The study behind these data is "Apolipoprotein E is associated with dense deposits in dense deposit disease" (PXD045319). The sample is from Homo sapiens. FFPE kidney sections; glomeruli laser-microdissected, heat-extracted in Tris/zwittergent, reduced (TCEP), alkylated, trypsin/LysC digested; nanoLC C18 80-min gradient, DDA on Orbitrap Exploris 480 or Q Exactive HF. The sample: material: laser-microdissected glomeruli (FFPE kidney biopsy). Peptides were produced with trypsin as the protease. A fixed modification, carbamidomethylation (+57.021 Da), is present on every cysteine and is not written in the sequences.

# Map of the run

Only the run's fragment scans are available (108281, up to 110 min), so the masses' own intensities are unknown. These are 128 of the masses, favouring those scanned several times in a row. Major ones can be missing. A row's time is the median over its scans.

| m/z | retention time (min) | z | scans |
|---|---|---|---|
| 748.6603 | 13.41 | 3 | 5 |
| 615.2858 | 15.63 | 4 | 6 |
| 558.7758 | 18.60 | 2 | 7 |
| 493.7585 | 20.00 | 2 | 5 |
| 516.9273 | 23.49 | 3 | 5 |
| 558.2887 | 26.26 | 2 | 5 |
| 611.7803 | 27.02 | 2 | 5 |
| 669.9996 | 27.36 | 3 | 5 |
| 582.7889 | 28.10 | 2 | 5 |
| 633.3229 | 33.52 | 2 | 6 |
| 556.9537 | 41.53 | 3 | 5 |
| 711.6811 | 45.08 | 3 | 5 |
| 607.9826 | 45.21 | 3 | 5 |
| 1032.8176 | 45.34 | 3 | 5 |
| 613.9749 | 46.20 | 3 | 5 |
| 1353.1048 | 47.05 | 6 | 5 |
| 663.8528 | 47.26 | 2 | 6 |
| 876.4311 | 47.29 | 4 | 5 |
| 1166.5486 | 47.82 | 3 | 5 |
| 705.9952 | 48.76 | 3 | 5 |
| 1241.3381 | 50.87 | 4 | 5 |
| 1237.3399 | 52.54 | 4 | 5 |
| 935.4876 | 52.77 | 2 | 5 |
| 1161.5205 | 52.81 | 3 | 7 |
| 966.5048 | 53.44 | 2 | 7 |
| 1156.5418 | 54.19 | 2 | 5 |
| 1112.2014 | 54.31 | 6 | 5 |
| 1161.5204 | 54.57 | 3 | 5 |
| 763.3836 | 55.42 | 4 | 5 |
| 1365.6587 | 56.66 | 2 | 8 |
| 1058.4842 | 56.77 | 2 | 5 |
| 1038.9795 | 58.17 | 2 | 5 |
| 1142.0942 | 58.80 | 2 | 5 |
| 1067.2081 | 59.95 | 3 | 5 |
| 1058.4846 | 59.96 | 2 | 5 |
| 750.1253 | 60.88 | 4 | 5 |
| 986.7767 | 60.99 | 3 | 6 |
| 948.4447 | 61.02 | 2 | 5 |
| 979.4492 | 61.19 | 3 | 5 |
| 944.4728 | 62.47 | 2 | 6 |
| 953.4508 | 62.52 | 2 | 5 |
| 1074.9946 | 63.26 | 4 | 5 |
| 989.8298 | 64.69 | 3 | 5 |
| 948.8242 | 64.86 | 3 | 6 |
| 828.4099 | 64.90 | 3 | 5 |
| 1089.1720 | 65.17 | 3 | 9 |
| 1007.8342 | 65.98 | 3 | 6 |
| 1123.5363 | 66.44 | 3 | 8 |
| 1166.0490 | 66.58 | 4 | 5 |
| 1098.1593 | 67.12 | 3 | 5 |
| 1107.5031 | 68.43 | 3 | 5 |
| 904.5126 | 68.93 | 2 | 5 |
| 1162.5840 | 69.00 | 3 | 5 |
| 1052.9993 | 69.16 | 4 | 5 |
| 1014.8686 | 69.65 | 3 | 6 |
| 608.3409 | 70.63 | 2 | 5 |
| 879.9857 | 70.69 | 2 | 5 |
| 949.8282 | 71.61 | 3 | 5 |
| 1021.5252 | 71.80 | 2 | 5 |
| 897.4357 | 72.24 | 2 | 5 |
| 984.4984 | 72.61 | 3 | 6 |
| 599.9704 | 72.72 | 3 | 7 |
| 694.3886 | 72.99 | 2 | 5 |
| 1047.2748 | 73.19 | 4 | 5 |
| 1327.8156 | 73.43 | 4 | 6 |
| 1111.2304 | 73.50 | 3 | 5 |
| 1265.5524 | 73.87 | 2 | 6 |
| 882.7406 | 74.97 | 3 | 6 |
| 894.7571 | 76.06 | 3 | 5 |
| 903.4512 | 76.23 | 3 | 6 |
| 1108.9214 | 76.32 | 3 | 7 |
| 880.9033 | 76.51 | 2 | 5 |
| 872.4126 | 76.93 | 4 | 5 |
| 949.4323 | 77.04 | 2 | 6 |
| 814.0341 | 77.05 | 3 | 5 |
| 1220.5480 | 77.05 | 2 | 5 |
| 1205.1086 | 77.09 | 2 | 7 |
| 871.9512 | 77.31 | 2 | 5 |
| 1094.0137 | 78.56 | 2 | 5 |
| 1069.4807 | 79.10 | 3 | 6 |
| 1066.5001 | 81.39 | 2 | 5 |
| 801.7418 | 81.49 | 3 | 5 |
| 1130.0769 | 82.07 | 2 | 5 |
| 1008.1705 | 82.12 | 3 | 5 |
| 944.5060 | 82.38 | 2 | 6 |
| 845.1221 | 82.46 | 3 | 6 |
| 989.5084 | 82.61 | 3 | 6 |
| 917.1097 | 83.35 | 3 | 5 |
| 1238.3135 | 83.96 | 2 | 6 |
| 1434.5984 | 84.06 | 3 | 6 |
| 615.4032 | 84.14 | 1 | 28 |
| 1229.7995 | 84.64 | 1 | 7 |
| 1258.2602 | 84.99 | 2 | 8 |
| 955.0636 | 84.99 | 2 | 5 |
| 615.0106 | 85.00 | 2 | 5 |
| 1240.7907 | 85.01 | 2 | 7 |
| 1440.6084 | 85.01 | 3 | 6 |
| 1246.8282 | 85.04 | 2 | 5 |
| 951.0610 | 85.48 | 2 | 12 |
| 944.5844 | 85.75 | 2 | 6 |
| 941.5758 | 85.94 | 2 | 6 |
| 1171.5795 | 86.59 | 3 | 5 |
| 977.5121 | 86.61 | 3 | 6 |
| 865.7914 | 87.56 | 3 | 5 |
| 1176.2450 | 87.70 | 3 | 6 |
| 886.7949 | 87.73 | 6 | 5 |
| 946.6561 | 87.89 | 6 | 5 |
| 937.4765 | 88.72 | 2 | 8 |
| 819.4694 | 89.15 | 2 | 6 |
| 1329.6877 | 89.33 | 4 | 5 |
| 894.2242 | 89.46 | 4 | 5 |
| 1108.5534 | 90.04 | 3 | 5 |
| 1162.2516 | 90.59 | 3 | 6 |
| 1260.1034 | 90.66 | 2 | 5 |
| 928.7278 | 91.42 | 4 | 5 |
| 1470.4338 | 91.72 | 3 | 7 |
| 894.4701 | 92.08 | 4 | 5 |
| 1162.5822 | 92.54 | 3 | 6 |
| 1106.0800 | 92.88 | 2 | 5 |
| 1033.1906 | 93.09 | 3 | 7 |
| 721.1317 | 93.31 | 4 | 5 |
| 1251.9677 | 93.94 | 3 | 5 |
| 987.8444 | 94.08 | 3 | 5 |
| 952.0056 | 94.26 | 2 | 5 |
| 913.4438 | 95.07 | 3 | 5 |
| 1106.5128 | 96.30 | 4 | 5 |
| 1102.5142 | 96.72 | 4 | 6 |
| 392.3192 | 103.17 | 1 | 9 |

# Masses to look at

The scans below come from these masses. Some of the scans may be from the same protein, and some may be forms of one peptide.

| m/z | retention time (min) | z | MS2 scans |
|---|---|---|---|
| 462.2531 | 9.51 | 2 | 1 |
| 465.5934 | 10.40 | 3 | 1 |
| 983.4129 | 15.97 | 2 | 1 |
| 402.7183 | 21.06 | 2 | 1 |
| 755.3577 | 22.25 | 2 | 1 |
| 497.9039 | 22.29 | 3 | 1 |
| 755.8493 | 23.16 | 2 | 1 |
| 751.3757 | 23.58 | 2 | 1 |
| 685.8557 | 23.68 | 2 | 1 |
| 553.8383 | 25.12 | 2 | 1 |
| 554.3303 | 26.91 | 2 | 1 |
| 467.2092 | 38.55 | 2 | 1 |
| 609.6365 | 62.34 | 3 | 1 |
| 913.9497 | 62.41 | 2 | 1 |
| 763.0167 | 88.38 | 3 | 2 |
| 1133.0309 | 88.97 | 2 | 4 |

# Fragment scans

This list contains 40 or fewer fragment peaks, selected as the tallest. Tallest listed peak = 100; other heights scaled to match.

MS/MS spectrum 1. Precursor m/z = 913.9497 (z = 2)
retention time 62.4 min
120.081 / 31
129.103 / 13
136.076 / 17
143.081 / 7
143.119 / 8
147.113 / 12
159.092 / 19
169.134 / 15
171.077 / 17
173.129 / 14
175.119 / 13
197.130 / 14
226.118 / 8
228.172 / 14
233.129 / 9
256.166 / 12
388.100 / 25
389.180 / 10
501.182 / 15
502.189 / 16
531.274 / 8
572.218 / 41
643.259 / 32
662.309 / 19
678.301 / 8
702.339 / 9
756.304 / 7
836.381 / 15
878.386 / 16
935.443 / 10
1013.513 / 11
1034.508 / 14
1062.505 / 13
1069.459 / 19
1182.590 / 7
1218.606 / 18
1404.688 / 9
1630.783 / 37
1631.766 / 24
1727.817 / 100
Fragment annotation:
175.119,y1 +R
531.274,y4 +PQM
662.309,y5 +M
878.386,y7 +TD
1062.505,y9 +AL
1218.606,y10 +K(fo)
1404.688,y11 +W
1630.783,y13 +PE
1727.817,y14 +P
197.130,b2 +VP
169.134,a2
159.092,imm(W)
Match: VPPEWK(fo)ALTDMPQMR, fairly confident, 90%

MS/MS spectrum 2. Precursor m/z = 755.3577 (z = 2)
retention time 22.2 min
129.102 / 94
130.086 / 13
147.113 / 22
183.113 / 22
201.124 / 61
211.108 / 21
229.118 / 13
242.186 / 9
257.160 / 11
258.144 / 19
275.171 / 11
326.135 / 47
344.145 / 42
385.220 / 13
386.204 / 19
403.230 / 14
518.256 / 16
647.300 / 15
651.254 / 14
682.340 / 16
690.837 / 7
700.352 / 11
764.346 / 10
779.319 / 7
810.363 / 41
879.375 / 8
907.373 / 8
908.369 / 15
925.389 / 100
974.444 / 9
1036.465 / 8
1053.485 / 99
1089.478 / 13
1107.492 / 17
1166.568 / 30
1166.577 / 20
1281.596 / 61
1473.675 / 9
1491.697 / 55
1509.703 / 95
Fragment annotation:
147.113,y1 +K
275.171,y2 +Q
403.230,y3 +Q
518.256,y4 +D
647.300,y5 +E
810.363,y6 +Y
925.389,y7 +D
1053.485,y8 +K
1166.568,y9 +L
1281.596,y10 +D
690.837,y11(2+) +V
229.118,b2 +EV
344.145,b3 +D
700.352,b6 +LKD
1107.492,b9 +YED
129.102,y1-18
130.086,y1-17
257.160,y2-18
258.144,y2-17
385.220,y3-18
386.204,y3-17
907.373,y7-18
908.369,y7-17
1036.465,y8-17
211.108,b2-18
326.135,b3-18
682.340,b6-18
974.444,b8-18
1089.478,b9-18
201.124,a2
1509.703,parent
242.186,int(LK)
Match: EVDLKDYEDQQK, confident, 99%

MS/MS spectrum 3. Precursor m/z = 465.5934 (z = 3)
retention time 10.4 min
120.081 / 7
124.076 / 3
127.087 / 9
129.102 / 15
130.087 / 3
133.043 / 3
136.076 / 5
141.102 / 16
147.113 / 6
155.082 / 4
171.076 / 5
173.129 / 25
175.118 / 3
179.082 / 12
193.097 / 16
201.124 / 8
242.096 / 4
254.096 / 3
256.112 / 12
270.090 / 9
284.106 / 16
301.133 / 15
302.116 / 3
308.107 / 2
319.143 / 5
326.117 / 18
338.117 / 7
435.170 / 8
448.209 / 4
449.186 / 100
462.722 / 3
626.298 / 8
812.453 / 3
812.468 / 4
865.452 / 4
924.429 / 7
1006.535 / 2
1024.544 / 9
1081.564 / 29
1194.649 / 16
Fragment annotation:
147.113,y1 +K
812.468,y7
1024.544,y9 +PD
1081.564,y10 +G
1194.649,y11 +I
201.124,b2 +TV
129.102,y1-18
130.087,y1-17
1006.535,y9-18
173.129,a2
Match: TVIGPDGHK(me)EVTK, doubtful, 30%; TVIGPDGHKE(me)VTK, doubtful, 10%

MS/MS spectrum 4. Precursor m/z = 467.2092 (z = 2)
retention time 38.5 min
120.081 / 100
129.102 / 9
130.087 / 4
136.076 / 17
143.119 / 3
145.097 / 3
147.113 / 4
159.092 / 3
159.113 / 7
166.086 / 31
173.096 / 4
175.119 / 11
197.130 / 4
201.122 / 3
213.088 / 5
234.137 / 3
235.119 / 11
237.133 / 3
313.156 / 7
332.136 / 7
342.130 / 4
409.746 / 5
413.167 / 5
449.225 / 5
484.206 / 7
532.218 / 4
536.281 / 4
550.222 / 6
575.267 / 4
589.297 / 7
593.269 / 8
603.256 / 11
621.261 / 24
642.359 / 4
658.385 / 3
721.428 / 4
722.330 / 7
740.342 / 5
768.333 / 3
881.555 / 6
Fragment annotation:
166.086,y1 +F
313.156,y2 +F
235.119,b2 +HP
550.222,b5 +DEA
621.261,b6 +A
768.333,b7 +F
332.136,b3-18
532.218,b5-18
603.256,b6-18
593.269,a6
740.342,a7
213.088,int(PD)
342.130,int(PDE)
413.167,int(PDEA)
484.206,int(PDEAA)
120.081,imm(F)
Match: HPDEAAFF, fairly confident, 95%

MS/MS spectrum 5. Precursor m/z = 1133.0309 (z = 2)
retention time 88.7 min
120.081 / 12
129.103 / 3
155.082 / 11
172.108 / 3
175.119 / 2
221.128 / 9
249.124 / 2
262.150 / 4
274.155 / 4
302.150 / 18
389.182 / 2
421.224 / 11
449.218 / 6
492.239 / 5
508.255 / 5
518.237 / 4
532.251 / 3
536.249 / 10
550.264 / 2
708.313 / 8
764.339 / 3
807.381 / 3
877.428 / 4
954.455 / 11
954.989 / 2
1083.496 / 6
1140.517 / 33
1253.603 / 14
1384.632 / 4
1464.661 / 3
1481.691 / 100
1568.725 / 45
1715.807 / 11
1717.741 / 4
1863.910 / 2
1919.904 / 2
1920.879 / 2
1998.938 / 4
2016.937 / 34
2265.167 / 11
Fragment annotation:
175.119,y1 +R
262.150,y2 +S
492.239,y4 +TE
708.313,y6 +SE
807.381,y7 +V
954.455,y8 +F
1083.496,y9 +E
1140.517,y10 +G
1253.603,y11 +L
1384.632,y12 +M
1481.691,y13 +P
1568.725,y14 +S
1715.807,y15 +F
1919.904,y17 +GF
2016.937,y18 +P
249.124,b2 +TF
550.264,b5 +PGF
1464.661,y13-17
1998.938,y18-18
532.251,b5-18
221.128,a2
155.082,int(PG)
302.150,int(FPG)
449.218,int(FPGF)
536.249,int(PGFFS)
120.081,imm(F)
Match: TFPGFFSPMLGEFVSETESR, confident, 99%

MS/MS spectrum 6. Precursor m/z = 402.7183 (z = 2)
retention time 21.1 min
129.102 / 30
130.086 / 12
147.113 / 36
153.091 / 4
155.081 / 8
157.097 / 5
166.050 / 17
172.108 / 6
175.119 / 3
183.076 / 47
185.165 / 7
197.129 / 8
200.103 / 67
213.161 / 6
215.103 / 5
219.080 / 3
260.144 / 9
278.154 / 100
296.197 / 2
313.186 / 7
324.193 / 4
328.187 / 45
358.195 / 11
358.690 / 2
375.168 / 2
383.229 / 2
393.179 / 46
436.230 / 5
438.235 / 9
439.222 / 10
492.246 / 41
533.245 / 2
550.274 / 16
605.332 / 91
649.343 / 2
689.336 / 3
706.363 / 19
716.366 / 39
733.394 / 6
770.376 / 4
Fragment annotation:
147.113,y1 +K
278.154,y2 +M
393.179,y3 +D
492.246,y4 +V
605.332,y5 +L
733.394,y6 +Q
200.103,b2 +AQ
313.186,b3 +L
129.102,y1-18
130.086,y1-17
260.144,y2-18
375.168,y3-18
716.366,y6-17
358.195,y6-18(2+)
358.690,y6-17(2+)
183.076,b2-17
172.108,a2
185.165,int(LV-28)
213.161,int(LV)
215.103,int(VD)
328.187,int(LVD)
Match: AQLVDMK, confident, 99%

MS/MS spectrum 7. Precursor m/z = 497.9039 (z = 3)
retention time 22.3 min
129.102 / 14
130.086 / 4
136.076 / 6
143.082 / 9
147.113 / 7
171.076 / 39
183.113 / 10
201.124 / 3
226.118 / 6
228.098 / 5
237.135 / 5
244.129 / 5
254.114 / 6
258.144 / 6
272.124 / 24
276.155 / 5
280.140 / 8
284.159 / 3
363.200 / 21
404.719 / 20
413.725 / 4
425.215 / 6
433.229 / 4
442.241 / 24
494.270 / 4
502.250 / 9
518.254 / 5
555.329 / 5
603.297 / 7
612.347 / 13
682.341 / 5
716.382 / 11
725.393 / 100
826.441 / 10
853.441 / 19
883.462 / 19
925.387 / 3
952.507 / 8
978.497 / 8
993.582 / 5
Fragment annotation:
147.113,y1 +K
518.254,y4 +DQQ
925.387,y7 +DYE
284.159,b5(2+)
682.341,b6 +D
129.102,y1-18
130.086,y1-17
258.144,y2-17
201.124,a2
136.076,imm(Y)
Match: EVD(-h2o)LKDYEDQQK, doubtful, 20%; E(-h2o)VDLKDYEDQQK, doubtful, 15%

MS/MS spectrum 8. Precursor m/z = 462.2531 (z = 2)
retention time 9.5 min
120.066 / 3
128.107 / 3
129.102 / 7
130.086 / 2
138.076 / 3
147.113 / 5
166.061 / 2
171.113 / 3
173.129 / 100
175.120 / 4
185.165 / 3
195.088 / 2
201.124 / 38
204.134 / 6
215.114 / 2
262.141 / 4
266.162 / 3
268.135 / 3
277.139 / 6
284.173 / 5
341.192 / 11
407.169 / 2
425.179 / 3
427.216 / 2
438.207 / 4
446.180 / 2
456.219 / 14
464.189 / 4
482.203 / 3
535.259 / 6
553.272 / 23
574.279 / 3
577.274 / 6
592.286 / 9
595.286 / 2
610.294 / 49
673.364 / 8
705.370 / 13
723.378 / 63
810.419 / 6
Fragment annotation:
147.113,y1 +K
284.173,y2 +H
341.192,y3 +G
456.219,y4 +D
553.272,y5 +P
277.139,y5(2+)
610.294,y6 +G
723.378,y7 +I
201.124,b2 +TV
129.102,y1-18
130.086,y1-17
266.162,y2-18
438.207,y4-18
535.259,y5-18
268.135,y5-18(2+)
592.286,y6-18
705.370,y7-18
173.129,a2
171.113,int(IG)
195.088,int(GH)
407.169,int(PDGH)
Match: TVIGPDGHK, confident, 99%

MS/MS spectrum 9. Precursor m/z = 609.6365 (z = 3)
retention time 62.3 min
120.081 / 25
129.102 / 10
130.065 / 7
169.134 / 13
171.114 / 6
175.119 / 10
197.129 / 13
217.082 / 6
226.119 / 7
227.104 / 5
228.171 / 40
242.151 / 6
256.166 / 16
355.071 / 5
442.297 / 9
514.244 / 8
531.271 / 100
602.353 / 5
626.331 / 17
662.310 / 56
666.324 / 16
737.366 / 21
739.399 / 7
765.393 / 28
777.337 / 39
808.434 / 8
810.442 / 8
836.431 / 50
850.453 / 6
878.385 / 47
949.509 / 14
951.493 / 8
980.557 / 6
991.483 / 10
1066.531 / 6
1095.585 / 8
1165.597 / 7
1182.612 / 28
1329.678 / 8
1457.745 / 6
The same neutral mass as scan 1, at another charge and at about the same time. Shared peaks include scan 1's b2, y1, y4, y5 and y7.
Fragment annotation:
175.119,y1 +R
531.271,y4 +PQM
662.310,y5 +M
777.337,y6 +D
878.385,y7 +T
197.129,b2 +VP
765.393,b6
836.431,b7 +A
949.509,b8 +L
1165.597,b10 +TD
514.244,y4-17
169.134,a2
808.434,a7
217.082,int(TD)
226.119,int(PQ)
227.104,int(PE)
666.324,int(PPEWK(fo))
737.366,int(PPEWK(fo)A)
Match: VPPEWK(fo)ALTDMPQMR, fairly confident, 85%

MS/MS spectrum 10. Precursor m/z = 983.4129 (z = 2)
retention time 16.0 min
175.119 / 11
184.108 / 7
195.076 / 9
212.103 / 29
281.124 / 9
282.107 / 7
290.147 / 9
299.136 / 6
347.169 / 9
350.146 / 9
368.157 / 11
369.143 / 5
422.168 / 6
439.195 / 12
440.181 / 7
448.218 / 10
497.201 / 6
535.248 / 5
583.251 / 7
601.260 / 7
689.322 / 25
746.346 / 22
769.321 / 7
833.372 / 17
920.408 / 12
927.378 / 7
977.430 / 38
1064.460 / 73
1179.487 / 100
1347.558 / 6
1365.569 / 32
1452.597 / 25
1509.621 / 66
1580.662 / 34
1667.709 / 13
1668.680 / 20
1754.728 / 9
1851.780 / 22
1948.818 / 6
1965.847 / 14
Fragment annotation:
175.119,y1 +R
290.147,y2 +N(deam)
347.169,y3 +G
448.218,y4 +T
535.248,y5 +S
689.322,y7 +PG
746.346,y8 +G
833.372,y9 +S
920.408,y10 +S
977.430,y11 +G
1064.460,y12 +S
1179.487,y13 +N(deam)
1365.569,y14 +W
1452.597,y15 +S
1509.621,y16 +G
1580.662,y17 +A
1754.728,y19 +SS
1851.780,y20 +P
212.103,b2 +NP
299.136,b3 +S
601.260,b7
1347.558,y14-18
195.076,b2-17
281.124,b3-18
282.107,b3-17
368.157,b4-18
369.143,b4-17
439.195,b5-18
440.181,b5-17
497.201,b6-17
583.251,b7-18
769.321,b8-18
184.108,a2
Match: NPSSAGSWN(deam)SGSSGPGSTGN(deam)R, confident, 99%

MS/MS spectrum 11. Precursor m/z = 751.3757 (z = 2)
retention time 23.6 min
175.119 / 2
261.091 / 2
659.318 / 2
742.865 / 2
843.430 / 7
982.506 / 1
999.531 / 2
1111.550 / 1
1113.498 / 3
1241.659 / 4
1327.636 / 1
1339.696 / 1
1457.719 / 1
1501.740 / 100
Fragment annotation:
175.119,y1 +R
843.430,y8
999.531,y9 +R
1241.659,y11 +LE
261.091,b2 +ME
659.318,b5 +LER
1113.498,b10
1327.636,b12 +IT
982.506,y9-17
1111.550,y10-17
742.865,parent-17(2+)
1501.740,parent
Match: MELERPGGNEITR, fairly confident, 90%

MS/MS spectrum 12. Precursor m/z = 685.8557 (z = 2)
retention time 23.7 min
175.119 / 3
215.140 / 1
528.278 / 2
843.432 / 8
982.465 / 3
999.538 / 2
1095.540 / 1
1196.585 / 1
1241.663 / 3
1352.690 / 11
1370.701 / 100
Relative to scan 11, the neutral mass is about 131.04 Da lighter. Recurring here: that scan's y1, y8, y9 and y11. Shifted by that mass: scan 11's b5 to 528.278 (b4 here), b10 to 982.465 (b9 here), b12 to 1196.585 (b11 here).
Fragment annotation:
175.119,y1 +R
843.432,y8
999.538,y9 +R
1241.663,y11 +LE
528.278,b4
982.465,b9
1095.540,b10 +I
1196.585,b11 +T
215.140,a2
1370.701,parent
Match: ELERPGGNEITR, confident, 99%

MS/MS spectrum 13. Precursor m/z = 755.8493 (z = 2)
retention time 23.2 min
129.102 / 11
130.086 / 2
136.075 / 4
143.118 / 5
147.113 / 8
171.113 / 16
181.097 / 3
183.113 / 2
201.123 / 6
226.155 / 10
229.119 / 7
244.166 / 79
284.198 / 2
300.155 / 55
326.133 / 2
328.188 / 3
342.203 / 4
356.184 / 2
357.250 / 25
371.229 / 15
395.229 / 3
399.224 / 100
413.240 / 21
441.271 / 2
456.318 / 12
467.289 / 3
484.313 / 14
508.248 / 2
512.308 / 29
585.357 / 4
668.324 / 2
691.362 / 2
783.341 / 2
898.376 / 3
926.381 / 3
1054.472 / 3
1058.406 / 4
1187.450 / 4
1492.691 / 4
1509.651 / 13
Fragment annotation:
147.113,y1 +K
926.381,y7
1054.472,y8 +K
229.119,b2 +EV
129.102,y1-18
130.086,y1-17
326.133,b3-18
201.123,a2
136.075,imm(Y)
Match: EVDLKDYEDQQ(deam)K, tentative, 40%; EVDLKDYEDQ(deam)QK, doubtful, 35%

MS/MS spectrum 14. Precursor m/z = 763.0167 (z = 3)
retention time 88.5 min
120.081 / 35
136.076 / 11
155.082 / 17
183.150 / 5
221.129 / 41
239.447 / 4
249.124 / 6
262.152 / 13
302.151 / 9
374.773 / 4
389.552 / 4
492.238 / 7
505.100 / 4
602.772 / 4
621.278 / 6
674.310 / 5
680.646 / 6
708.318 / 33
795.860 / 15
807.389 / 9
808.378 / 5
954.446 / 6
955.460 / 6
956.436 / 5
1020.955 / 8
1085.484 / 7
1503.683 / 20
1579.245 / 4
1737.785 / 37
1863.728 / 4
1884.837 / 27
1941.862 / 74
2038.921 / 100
Relative to scan 5, this peptide measures about 21.98 Da heavier. Recurring here: that scan's b2, y2, y4, y6, y7 and y8. Shifted by that mass: that scan's y13 to 1503.683, y15 to 1737.785, y17 to 1941.862, y18 to 2038.921.
Fragment annotation:
262.152,y2 +SR
492.238,y4 +TE
621.278,y5 +E
708.318,y6 +S
807.389,y7 +V
954.446,y8 +F
1503.683,y13
795.860,y14(2+) +S
1737.785,y15 +F
1884.837,y16 +F
1941.862,y17 +G
2038.921,y18 +P
249.124,b2 +TF
221.129,a2
155.082,int(PG)
302.151,int(FPG)
120.081,imm(F)
Match: TFPGFFSPMLGEFVSETESR + a sodium ion in place of a proton (+21.982 Da) (site open), fairly confident, 90%

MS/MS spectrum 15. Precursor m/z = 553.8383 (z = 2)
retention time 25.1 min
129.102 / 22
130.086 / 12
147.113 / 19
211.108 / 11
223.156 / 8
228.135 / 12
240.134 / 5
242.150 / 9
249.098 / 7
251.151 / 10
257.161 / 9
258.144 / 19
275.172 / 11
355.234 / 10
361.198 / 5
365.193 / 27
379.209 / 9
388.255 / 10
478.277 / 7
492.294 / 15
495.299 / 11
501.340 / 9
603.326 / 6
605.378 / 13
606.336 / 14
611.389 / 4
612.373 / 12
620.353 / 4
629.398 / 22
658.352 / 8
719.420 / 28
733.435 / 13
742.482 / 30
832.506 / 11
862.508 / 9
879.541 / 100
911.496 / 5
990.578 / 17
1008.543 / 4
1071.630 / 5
Fragment annotation:
147.113,y1 +K
275.172,y2 +Q
388.255,y3 +L
501.340,y4 +L
629.398,y5 +Q
742.482,y6 +I
879.541,y7 +H
228.135,b2 +VQ
365.193,b3 +H
478.277,b4 +I
606.336,b5 +Q
719.420,b6 +L
832.506,b7 +L
129.102,y1-18
130.086,y1-17
257.161,y2-18
258.144,y2-17
612.373,y5-17
862.508,y7-17
990.578,y8-17
211.108,b2-17
223.156,int(HI-28)
242.150,int(IQ)
251.151,int(HI)
355.234,int(IQL)
379.209,int(QHI)
492.294,int(HIQL)
Match: VQHIQLLQK, confident, 99%

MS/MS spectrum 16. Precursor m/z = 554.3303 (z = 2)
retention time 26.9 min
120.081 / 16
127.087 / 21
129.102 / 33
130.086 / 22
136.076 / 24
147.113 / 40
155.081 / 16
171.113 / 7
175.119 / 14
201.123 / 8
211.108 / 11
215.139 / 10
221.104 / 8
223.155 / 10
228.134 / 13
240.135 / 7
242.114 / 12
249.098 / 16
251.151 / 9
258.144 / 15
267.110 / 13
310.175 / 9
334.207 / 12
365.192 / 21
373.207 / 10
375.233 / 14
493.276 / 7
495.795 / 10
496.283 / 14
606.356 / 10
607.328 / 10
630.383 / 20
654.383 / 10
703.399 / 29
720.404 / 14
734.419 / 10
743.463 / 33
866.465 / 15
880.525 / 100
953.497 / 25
Against scan 15, the neutral mass is about 0.98 Da heavier. Shared peaks include scan 15's b2, b3 and y1. Shifted by that mass: scan 15's b6 to 720.404, y5 to 630.383, y6 to 743.463, y7 to 880.525.
Fragment annotation:
147.113,y1 +K
630.383,y5
743.463,y6 +I
880.525,y7 +H
228.134,b2 +VQ
365.192,b3 +H
720.404,b6 +IQ(deam)L
129.102,y1-18
130.086,y1-17
258.144,y2-17
496.283,y8-17(2+)
211.108,b2-17
223.155,int(HI-28)
251.151,int(HI)
493.276,int(HIQ(deam)L)
Match: VQHIQ(deam)LLQK, fairly confident, 95%

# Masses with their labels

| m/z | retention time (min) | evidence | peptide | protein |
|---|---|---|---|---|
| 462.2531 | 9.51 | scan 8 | TVIGPDGHK | FGA |
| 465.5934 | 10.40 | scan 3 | TVIGPDGHK(me)EVTK (only a guess) | FGA, if the peptide is right |
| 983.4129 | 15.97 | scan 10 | NPSSAGSWN(deam)SGSSGPGSTGN(deam)R | FGA |
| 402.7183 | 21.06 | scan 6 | AQLVDMK | FGA |
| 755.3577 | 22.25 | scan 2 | EVDLKDYEDQQK | FGA |
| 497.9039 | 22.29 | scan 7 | EVD(-h2o)LKDYEDQQK (only a guess) | FGA, if the peptide is right |
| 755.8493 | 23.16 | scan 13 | EVDLKDYEDQQ(deam)K (only a guess) | FGA, if the peptide is right |
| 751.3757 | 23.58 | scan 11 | MELERPGGNEITR | FGA |
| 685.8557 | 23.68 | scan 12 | ELERPGGNEITR | FGA |
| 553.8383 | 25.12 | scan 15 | VQHIQLLQK | FGA |
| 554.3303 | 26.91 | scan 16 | VQHIQ(deam)LLQK | FGA |
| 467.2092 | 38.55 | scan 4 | HPDEAAFF | FGA |
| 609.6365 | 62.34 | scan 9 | VPPEWK(fo)ALTDMPQMR | FGA |
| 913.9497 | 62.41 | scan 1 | VPPEWK(fo)ALTDMPQMR | FGA |
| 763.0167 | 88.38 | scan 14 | TFPGFFSPMLGEFVSETESR, carrying a sodium ion in place of a proton (+21.982 Da) at an undetermined site | FGA |
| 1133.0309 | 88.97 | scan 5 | TFPGFFSPMLGEFVSETESR | FGA |

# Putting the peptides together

- Scans 1, 2, 4, 5, 6, 8, 9, 10, 11, 12, 14, 15 and 16: 10 peptides of Fibrinogen alpha chain (FGA, P02671). These scans cover residues 149-157, 161-167, 191-202, 244-271, 288-308, 468-476, 513-520 and 528-547 of its 866 residues. Scans 3, 7 and 13 may belong here too.